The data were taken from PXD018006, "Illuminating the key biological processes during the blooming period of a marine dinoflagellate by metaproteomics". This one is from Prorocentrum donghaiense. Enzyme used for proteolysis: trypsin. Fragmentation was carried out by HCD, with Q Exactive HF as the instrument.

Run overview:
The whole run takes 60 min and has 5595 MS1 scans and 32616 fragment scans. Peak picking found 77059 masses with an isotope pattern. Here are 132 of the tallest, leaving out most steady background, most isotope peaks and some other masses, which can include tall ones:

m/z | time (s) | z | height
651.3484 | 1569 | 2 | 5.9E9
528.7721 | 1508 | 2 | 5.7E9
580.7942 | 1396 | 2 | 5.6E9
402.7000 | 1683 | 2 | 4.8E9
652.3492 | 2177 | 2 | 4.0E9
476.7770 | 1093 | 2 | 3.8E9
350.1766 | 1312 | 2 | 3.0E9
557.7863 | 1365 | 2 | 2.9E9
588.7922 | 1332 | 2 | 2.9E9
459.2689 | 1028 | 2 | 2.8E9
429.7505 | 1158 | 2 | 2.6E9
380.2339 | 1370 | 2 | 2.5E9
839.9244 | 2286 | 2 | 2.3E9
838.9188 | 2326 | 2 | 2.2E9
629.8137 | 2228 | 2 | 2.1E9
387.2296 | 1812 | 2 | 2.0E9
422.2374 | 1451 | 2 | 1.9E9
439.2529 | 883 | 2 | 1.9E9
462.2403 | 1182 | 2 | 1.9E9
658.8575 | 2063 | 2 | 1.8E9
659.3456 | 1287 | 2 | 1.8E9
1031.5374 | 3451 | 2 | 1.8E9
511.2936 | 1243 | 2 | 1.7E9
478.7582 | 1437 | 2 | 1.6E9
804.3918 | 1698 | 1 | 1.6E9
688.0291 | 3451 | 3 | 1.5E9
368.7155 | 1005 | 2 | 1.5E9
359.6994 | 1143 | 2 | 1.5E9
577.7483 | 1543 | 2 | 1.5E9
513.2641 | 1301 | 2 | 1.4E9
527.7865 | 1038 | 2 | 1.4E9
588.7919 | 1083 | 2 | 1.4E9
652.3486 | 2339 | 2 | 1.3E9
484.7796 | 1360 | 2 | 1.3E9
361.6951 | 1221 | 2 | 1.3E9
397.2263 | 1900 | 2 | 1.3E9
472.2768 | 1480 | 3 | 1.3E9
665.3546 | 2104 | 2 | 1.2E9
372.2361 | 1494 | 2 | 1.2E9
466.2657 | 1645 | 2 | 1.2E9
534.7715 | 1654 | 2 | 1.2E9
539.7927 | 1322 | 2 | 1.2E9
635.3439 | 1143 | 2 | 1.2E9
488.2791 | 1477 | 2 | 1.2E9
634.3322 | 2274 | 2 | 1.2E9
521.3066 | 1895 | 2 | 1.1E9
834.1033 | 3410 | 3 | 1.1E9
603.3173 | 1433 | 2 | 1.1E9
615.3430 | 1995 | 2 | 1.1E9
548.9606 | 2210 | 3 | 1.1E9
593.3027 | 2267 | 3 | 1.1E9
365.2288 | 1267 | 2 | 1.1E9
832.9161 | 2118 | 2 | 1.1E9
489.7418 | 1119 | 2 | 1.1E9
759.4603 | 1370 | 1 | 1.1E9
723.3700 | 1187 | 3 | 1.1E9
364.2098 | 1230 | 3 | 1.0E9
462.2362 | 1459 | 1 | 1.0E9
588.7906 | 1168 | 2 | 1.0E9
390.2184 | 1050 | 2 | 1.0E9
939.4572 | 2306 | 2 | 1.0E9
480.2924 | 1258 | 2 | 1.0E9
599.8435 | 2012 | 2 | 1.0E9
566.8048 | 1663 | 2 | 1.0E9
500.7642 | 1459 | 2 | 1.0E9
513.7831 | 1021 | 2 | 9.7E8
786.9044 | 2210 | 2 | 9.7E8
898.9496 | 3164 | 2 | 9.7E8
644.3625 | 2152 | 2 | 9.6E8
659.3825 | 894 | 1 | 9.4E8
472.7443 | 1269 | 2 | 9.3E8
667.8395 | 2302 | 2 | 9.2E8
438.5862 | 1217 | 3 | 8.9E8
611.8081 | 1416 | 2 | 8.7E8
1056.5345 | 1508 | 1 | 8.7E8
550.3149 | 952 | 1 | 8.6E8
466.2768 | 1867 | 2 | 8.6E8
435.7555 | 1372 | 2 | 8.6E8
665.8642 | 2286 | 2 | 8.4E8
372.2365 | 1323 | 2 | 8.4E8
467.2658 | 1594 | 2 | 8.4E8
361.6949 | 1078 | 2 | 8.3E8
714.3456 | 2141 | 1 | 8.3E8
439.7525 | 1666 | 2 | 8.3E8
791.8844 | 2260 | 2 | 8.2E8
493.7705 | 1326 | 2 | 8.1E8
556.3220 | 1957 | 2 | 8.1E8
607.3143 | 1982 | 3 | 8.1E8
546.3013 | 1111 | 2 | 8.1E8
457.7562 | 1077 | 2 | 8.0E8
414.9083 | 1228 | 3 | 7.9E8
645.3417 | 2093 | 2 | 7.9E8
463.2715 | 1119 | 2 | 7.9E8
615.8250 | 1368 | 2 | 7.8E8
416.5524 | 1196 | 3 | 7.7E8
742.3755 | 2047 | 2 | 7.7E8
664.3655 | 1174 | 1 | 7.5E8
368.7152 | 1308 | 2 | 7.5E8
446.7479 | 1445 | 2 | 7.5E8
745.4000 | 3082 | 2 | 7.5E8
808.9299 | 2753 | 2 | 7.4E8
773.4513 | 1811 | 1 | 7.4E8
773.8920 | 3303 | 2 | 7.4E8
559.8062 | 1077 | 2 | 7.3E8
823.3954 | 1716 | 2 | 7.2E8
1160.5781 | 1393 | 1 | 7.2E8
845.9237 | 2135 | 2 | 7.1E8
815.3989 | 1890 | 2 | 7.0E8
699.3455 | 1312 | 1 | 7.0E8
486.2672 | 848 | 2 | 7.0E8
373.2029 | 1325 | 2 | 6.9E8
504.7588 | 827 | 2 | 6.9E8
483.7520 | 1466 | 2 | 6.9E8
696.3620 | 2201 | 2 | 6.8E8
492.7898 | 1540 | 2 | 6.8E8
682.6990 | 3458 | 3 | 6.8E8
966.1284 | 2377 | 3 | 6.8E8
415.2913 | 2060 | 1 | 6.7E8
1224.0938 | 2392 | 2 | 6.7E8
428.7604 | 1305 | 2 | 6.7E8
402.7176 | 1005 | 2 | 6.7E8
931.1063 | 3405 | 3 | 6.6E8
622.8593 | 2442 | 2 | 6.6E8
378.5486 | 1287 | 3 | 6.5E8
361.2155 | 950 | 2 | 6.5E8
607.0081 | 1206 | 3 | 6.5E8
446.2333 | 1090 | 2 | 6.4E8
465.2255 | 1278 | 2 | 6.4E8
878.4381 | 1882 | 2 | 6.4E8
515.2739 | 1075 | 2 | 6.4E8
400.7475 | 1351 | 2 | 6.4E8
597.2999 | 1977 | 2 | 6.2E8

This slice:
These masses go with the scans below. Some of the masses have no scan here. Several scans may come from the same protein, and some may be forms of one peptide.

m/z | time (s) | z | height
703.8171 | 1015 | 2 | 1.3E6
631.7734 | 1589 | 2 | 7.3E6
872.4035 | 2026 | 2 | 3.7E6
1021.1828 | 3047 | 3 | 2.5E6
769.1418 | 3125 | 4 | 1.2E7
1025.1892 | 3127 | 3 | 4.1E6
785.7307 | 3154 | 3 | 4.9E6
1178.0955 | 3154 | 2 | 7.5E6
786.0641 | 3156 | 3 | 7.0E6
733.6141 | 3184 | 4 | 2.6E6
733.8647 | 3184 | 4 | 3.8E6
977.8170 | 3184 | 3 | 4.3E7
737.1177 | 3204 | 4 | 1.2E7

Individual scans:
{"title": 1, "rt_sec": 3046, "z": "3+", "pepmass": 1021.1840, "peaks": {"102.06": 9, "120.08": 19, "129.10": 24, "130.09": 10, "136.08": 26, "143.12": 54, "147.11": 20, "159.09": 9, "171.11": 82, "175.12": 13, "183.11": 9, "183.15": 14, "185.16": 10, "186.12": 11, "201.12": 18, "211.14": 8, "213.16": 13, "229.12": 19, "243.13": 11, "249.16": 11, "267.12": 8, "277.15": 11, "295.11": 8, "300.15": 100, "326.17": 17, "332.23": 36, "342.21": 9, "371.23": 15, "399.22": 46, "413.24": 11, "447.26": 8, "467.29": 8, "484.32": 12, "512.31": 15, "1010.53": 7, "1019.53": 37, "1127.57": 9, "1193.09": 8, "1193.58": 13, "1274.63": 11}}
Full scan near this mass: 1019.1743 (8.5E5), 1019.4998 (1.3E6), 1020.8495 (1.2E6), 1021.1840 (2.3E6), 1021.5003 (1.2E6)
Fragment matches:
ion	m/z
imm(E)	102.06
imm(F)	120.08
y_1-H2O	129.10
y_1-NH3	130.09
imm(Y)	136.08
a_2	143.12
y_1	147.11
b_2	171.11
int TV-H2O	183.11
int PI-CO	183.15
int VL-CO	185.16
int GK	186.12
int TV	201.12
int PI	211.14
int VL	213.16
int EV	229.12
int LE	243.13
int LY-CO	249.16
int YM-CO	267.12
int LY	277.15
int YM	295.11
b_3	300.15
int DPI	326.17
y_3	332.23
int LEV	342.21
a_4	371.23
b_4	399.22
y_4	447.26
a_5	484.32
b_5	512.31
y_17++	1019.53
y_19++	1127.57
y_20++	1193.09
y_20++ 13C	1193.58
y_21++	1274.63
Possible identities:
1. GLEVLYMTDPIDEYTVQQLKEFDGKK picked at isotope +2, highly likely

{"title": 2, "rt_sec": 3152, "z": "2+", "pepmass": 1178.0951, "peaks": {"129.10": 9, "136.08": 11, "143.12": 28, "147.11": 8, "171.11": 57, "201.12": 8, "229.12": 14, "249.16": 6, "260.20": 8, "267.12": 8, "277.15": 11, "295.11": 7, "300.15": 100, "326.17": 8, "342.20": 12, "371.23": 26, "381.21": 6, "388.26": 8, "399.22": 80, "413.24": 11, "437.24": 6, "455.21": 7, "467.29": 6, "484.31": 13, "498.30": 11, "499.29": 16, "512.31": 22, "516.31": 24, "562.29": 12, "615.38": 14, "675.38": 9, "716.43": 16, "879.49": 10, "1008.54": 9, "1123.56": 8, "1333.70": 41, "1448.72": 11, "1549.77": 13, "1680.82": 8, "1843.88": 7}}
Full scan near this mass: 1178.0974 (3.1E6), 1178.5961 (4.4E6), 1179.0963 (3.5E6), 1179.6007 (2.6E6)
Fragment matches:
ion	m/z
y_1-H2O	129.10
imm(Y)	136.08
a_2	143.12
y_1	147.11
b_2	171.11
int TV	201.12
int EV	229.12
int LY-CO	249.16
y_2	260.20
int YM-CO	267.12
int LY	277.15
int YM	295.11
b_3	300.15
int DPI	326.17
int LEV	342.20
y_3-NH3	371.23
b_4-H2O	381.21
y_3	388.26
b_4	399.22
int PIDE	455.21
a_5	484.31
y_4-H2O	498.30
y_4-NH3	499.29
b_5	512.31
y_4	516.31
y_5	615.38
b_6	675.38
y_6	716.43
y_7	879.49
y_8	1008.54
y_9	1123.56
y_11	1333.70
y_12	1448.72
y_13	1549.77
y_14	1680.82
y_15	1843.88
Possible identities:
1. GLEVLYMTDPIDEYTVQQLK, almost certain

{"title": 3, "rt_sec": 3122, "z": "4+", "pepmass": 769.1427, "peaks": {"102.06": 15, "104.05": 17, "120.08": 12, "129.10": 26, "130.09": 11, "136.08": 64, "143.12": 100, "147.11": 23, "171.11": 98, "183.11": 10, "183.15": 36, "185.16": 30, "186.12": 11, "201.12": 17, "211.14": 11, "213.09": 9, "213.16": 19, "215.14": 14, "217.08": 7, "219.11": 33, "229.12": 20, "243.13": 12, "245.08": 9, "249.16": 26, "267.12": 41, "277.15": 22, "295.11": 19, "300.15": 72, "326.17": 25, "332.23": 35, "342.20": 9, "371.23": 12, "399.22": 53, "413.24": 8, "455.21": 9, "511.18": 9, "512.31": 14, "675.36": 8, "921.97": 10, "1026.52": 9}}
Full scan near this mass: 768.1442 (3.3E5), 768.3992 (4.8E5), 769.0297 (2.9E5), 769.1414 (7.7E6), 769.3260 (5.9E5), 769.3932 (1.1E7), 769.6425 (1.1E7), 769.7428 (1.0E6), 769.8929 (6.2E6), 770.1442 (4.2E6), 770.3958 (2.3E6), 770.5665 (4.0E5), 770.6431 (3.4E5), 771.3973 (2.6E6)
Fragment matches:
ion	m/z
imm(E)	102.06
imm(M)	104.05
imm(F)	120.08
y_1-H2O	129.10
y_1-NH3	130.09
imm(Y)	136.08
a_2	143.12
y_1	147.11
b_2	171.11
int TV-H2O	183.11
int PI-CO	183.15
int VL-CO	185.16
int GK	186.12
int TV	201.12
int PI	211.14
int DP	213.09
int VL	213.16
int LE-CO	215.14
int TD	217.08
int EV	229.12
int LE	243.13
int LY-CO	249.16
int YM-CO	267.12
int LY	277.15
int YM	295.11
b_3	300.15
int DPI	326.17
y_3	332.23
int LEV	342.20
a_4	371.23
b_4	399.22
int DPID[Methyl]	455.21
int YMTD	511.18
b_5	512.31
b_6	675.36
Possible identities:
1. GLEVLYMTDPID[Methyl]EYTVQQLKEFDGKK, less likely
2. GLEVLYMTDPIDEYTVQQLKEFD[Methyl]GKK, less likely
3. GLEVLYMTDPIDE[Methyl]YTVQQLKEFDGKK, less likely
4. GLEVLYMTDPIDEYTVQQLKE[Methyl]FDGKK, less likely
The doubt is over which residue is modified.

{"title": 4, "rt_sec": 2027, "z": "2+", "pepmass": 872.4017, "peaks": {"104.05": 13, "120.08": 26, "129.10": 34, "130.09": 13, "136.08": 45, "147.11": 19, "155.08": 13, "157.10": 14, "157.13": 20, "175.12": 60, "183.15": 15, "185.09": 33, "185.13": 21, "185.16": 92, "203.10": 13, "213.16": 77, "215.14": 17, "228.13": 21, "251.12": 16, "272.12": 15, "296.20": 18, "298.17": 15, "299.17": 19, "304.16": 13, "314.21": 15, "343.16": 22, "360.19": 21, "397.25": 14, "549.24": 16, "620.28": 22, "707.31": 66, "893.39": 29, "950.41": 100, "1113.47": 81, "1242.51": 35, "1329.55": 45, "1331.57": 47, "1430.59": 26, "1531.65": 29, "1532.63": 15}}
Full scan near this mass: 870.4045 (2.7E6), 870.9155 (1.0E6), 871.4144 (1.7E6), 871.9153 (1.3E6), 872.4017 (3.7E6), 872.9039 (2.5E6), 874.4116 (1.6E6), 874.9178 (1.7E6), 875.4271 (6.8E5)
Fragment matches:
ion	m/z
imm(M)	104.05
imm(Y)	136.08
y_1	175.12
int TT-H2O	185.09
a_2	185.16
int TT	203.10
b_2	213.16
int LT	215.14
b_3-H2O	296.20
y_2	304.16
b_3	314.21
b_4-H2O	397.25
y_4	549.24
y_5	620.28
y_6	707.31
y_7	893.39
y_8	950.41
y_9	1113.47
y_10	1242.51
y_11	1329.55
y_12	1430.59
y_13	1531.65
Possible identities:
1. VLTTSEYGWSANMER, almost certain

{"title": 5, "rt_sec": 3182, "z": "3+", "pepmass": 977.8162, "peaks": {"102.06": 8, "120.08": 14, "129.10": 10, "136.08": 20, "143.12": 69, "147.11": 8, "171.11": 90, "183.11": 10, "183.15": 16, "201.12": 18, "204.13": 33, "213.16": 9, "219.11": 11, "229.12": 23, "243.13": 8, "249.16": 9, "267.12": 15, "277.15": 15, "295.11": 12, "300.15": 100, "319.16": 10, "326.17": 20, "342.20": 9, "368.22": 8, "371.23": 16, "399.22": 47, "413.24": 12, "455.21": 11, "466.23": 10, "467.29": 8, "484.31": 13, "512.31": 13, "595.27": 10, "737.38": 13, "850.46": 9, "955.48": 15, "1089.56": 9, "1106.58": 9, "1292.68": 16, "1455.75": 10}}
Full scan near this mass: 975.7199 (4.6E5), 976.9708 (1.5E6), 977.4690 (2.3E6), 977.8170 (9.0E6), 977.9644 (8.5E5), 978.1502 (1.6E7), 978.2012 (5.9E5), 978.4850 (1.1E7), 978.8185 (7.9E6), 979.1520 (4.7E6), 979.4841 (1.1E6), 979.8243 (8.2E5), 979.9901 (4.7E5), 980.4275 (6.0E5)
Relative to scan 2, this peptide measures about 576.25 Da heavier. Shared peaks include that scan's b_2, b_3, b_4, b_5 and y_1. Moved by the same mass: that scan's y_6 to 1292.68 (y_11 here), y_7 to 1455.75 (y_12 here).
Fragment matches:
ion	m/z
imm(E)	102.06
imm(F)	120.08
y_1-H2O	129.10
imm(Y)	136.08
a_2	143.12
y_1	147.11
b_2	171.11
int TV-H2O	183.11
int TV	201.12
y_2	204.13
int VL	213.16
int EV	229.12
int LE	243.13
int LY-CO	249.16
int YM-CO	267.12
int LY	277.15
int YM	295.11
b_3	300.15
y_3	319.16
int DPI	326.17
int LEV	342.20
a_4	371.23
b_4	399.22
int PIDE	455.21
y_4	466.23
a_5	484.31
b_5	512.31
y_5	595.27
y_16++	955.48
y_11	1292.68
y_12	1455.75
Possible identities:
1. GLEVLYMTDPIDEYTVQQLKEFDGK, almost certain

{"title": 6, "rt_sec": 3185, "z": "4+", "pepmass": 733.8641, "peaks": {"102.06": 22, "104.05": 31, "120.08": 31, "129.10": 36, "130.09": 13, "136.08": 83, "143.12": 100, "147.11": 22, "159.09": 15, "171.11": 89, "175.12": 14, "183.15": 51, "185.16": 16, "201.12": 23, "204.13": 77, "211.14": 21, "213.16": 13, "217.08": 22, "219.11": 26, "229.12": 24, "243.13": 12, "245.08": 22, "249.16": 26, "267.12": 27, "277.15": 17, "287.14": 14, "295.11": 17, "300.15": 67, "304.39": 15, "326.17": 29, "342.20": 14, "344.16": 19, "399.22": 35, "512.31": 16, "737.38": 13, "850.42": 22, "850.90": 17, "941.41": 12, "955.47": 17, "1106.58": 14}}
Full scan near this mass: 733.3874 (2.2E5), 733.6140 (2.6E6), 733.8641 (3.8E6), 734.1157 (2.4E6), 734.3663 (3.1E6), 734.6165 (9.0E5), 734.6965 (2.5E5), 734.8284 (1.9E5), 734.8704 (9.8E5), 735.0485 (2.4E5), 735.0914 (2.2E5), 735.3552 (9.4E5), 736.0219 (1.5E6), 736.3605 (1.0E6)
Fragment matches:
ion	m/z
imm(E)	102.06
imm(M)	104.05
imm(F)	120.08
y_1-H2O	129.10
y_1-NH3	130.09
imm(Y)	136.08
a_2	143.12
y_1	147.11
b_2	171.11
int PI-CO	183.15
int VL-CO	185.16
int TV	201.12
y_2	204.13
int PI	211.14
int VL	213.16
int TD	217.08
int EV	229.12
int LE	243.13
int DE	245.08
int LY-CO	249.16
int YM-CO	267.12
int LY	277.15
int YM	295.11
b_3	300.15
int DPI	326.17
int LEV	342.20
b_4	399.22
b_5	512.31
y_14++	850.42
y_16++	955.47
Possible identities:
1. GLEVLYMTDPIDEYTVQQLKEFDGK picked at isotope +1, highly likely

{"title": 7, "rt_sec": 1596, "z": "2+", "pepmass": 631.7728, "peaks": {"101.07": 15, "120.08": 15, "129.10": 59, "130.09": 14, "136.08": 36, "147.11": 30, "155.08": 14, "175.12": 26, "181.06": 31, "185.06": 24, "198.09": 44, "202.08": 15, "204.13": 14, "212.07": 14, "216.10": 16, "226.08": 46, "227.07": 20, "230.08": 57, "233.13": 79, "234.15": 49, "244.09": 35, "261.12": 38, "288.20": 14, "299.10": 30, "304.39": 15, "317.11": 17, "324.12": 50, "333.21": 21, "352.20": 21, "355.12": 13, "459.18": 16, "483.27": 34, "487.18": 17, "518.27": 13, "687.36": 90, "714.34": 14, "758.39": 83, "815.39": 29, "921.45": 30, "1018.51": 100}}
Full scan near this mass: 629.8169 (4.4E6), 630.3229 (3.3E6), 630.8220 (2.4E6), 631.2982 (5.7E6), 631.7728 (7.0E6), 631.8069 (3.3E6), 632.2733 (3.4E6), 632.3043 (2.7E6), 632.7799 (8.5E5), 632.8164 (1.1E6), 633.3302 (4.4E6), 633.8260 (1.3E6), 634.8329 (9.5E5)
Fragment matches:
ion	m/z
y_1-H2O	129.10
y_1-NH3	130.09
imm(Y)	136.08
y_1	147.11
a_2	202.08
b_2-H2O	212.07
b_2	230.08
y_2	234.15
b_3-H2O	299.10
b_3	317.11
y_3	333.21
y_6	714.34
y_7	815.39
Possible identities:
1. DNSMTSYMVSK, almost certain

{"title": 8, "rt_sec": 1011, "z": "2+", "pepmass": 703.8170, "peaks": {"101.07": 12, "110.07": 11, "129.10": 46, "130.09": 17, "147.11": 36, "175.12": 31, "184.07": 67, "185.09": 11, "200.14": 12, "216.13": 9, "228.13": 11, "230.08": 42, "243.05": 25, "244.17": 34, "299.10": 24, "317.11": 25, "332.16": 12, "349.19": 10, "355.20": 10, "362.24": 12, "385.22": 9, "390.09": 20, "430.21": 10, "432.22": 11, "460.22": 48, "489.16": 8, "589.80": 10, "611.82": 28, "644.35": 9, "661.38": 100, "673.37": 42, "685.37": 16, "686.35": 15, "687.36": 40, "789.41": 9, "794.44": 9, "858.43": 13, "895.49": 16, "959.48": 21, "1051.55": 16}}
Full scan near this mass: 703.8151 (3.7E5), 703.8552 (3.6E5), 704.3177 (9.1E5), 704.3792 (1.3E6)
Compared with scan 7, the neutral mass is about 144.09 Da heavier. The peaks in common include that scan's b_2, b_3 and y_1. Shifted by that mass: that scan's y_6 to 858.43 (y_7 here), y_7 to 959.48 (y_8 here).
Fragment matches:
ion	m/z
y_1-H2O	129.10
y_1-NH3	130.09
y_1	147.11
b_2	230.08
b_3-H2O	299.10
b_3	317.11
y_3	362.24
y_7-CH4SO	794.44
y_7	858.43
y_8-CH4SO	895.49
y_8	959.48
Possible identities:
1. DNSMTSYM[Oxidation]VSKK, almost certain

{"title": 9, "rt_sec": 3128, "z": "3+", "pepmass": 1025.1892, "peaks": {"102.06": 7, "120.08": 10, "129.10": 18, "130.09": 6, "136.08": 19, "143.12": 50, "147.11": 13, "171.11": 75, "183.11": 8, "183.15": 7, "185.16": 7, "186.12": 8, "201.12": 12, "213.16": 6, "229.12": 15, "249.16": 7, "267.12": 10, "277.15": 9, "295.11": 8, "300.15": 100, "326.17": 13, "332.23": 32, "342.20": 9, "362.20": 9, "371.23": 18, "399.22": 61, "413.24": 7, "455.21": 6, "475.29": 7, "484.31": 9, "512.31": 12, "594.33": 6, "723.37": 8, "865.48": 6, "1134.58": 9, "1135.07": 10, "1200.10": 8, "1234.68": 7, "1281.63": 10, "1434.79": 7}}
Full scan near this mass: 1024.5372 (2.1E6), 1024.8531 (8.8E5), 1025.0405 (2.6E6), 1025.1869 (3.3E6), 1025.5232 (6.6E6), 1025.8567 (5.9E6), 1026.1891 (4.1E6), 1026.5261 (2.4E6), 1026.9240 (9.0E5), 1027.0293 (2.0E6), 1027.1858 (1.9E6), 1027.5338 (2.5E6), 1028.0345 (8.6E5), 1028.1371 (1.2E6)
Compared with scan 5, the neutral mass is about 142.12 Da heavier. Shared peaks include that scan's b_2, b_3, b_4, b_5 and y_1. Shifted by that mass: that scan's y_11 to 1434.79 (y_12 here).
Fragment matches:
ion	m/z
imm(E)	102.06
imm(F)	120.08
y_1-H2O	129.10
y_1-NH3	130.09
imm(Y)	136.08
a_2	143.12
y_1	147.11
b_2	171.11
int TV-H2O	183.11
int VL-CO	185.16
int GK	186.12
int TV	201.12
int VL	213.16
int EV	229.12
int LY-CO	249.16
int YM-CO	267.12
int LY	277.15
int YM	295.11
b_3	300.15
int DPI	326.17
y_3	332.23
int LEV	342.20
a_4	371.23
b_4	399.22
int PIDE	455.21
a_5	484.31
b_5	512.31
y_5	594.33
y_6	723.37
y_7	865.48
y_19++	1134.58
y_20++	1200.10
y_10	1234.68
y_21++	1281.63
y_12	1434.79
Possible identities:
1. GLEVLYMTDPIDEYTVQQLK[Methyl]EFDGKK, highly likely

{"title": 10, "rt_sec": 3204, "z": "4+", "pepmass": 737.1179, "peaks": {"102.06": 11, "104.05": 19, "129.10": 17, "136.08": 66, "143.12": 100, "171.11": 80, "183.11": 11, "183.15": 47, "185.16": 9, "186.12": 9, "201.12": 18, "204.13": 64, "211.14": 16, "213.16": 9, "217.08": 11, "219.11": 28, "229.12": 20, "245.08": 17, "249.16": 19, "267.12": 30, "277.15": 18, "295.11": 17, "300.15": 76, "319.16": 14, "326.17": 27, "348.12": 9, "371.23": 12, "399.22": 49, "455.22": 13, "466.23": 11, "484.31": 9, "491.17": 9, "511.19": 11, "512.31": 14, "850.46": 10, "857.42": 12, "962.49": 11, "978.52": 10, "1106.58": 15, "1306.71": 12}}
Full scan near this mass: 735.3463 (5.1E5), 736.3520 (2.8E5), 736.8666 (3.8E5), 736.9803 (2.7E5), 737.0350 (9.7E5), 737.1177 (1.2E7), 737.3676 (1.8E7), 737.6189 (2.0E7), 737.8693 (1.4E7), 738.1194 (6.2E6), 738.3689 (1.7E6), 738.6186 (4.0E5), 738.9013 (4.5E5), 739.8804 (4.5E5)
Fragment matches:
ion	m/z
imm(E)	102.06
imm(M)	104.05
y_1-H2O	129.10
imm(Y)	136.08
a_2	143.12
b_2	171.11
int TV-H2O	183.11
int PI-CO	183.15
int VL-CO	185.16
y_2-H2O	186.12
int TV	201.12
y_2	204.13
int PI	211.14
int VL	213.16
int TD	217.08
int EV	229.12
int DE	245.08
int LY-CO	249.16
int YM-CO	267.12
int LY	277.15
int YM	295.11
b_3	300.15
y_3	319.16
int DPI	326.17
int MTD	348.12
a_4	371.23
b_4	399.22
int PIDE	455.22
y_4	466.23
a_5	484.31
int YMTD	511.19
b_5	512.31
y_7	850.46
y_14++	857.42
y_16++	962.49
y_8	978.52
y_9	1106.58
y_11	1306.71
Possible identities:
1. GLEVLYMTDPIDEYTVQQLKE[Methyl]FDGK, about even
2. GLEVLYMTDPIDEYTVQQLK[Methyl]EFDGK, about even
The doubt is over which residue is modified.

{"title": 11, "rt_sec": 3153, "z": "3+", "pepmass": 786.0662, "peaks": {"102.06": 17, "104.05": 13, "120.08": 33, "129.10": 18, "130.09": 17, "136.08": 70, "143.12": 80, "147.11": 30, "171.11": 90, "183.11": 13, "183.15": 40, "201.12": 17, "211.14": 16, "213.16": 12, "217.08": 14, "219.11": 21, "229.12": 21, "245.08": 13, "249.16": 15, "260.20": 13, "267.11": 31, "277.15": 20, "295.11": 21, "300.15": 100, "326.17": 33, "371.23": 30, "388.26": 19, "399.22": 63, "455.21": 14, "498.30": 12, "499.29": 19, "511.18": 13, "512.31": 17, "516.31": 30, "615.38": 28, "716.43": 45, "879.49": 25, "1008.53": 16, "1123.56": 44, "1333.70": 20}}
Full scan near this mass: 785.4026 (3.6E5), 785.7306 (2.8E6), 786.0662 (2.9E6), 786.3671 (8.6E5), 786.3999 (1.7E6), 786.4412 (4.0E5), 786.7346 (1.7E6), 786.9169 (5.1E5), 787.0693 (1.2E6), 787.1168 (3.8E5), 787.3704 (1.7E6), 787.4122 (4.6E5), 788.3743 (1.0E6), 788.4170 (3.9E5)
Fragment matches:
ion	m/z
imm(E)	102.06
imm(M)	104.05
y_1-H2O	129.10
y_1-NH3	130.09
imm(Y)	136.08
a_2	143.12
y_1	147.11
b_2	171.11
int TV-H2O	183.11
int PI-CO	183.15
int TV	201.12
int PI	211.14
int VL	213.16
int TD	217.08
int EV	229.12
int DE	245.08
int LY-CO	249.16
y_2	260.20
int YM-CO	267.11
int LY	277.15
int YM	295.11
b_3	300.15
int DPI	326.17
y_3-NH3	371.23
y_3	388.26
b_4	399.22
int PIDE	455.21
y_4-H2O	498.30
y_4-NH3	499.29
int YMTD	511.18
b_5	512.31
y_4	516.31
y_5	615.38
y_6	716.43
y_7	879.49
y_8	1008.53
y_9	1123.56
y_11	1333.70
Possible identities:
1. GLEVLYMTDPIDEYTVQQLK picked at isotope +1, almost certain

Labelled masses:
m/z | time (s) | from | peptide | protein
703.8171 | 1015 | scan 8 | DNSMTSYM[Oxidation]VSKK | Histidine kinase/HSP90-like ATPase domain-containing protein (A0ABN9QPX7)
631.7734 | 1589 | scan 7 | DNSMTSYMVSK | Histidine kinase/HSP90-like ATPase domain-containing protein (A0ABN9QPX7)
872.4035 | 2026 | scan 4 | VLTTSEYGWSANMER | Histidine kinase/HSP90-like ATPase domain-containing protein (A0ABN9QPX7)
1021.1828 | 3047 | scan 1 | GLEVLYMTDPIDEYTVQQLKEFDGKK picked at isotope +2 | Histidine kinase/HSP90-like ATPase domain-containing protein (A0ABN9QPX7)
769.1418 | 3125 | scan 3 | GLEVLYMTDPID[Methyl]EYTVQQLKEFDGKK (only a guess) | Histidine kinase/HSP90-like ATPase domain-containing protein (A0ABN9QPX7), if the peptide is right
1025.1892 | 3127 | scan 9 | GLEVLYMTDPIDEYTVQQLK[Methyl]EFDGKK | Histidine kinase/HSP90-like ATPase domain-containing protein (A0ABN9QPX7)
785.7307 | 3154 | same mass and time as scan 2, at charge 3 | GLEVLYMTDPIDEYTVQQLK | Histidine kinase/HSP90-like ATPase domain-containing protein (A0ABN9QPX7)
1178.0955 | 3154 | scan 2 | GLEVLYMTDPIDEYTVQQLK | Histidine kinase/HSP90-like ATPase domain-containing protein (A0ABN9QPX7)
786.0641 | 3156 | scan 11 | GLEVLYMTDPIDEYTVQQLK picked at isotope +1 | Histidine kinase/HSP90-like ATPase domain-containing protein (A0ABN9QPX7)
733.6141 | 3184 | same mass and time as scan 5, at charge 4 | GLEVLYMTDPIDEYTVQQLKEFDGK | Histidine kinase/HSP90-like ATPase domain-containing protein (A0ABN9QPX7)
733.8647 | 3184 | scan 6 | GLEVLYMTDPIDEYTVQQLKEFDGK picked at isotope +1 | Histidine kinase/HSP90-like ATPase domain-containing protein (A0ABN9QPX7)
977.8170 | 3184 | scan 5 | GLEVLYMTDPIDEYTVQQLKEFDGK | Histidine kinase/HSP90-like ATPase domain-containing protein (A0ABN9QPX7)
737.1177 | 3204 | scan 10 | GLEVLYMTDPIDEYTVQQLKE[Methyl]FDGK (site uncertain) | Histidine kinase/HSP90-like ATPase domain-containing protein (A0ABN9QPX7)

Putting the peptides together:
- Scans 1, 2, 4, 5, 6, 7, 8, 9, 10 and 11: 6 peptides of Histidine kinase/HSP90-like ATPase domain-containing protein (PCOR1329_LOCUS13902, A0ABN9QPX7, Prorocentrum cordatum). These scans cover residues 494-519, 576-590 and 599-610 of its 709 residues. Scan 3 may belong here too.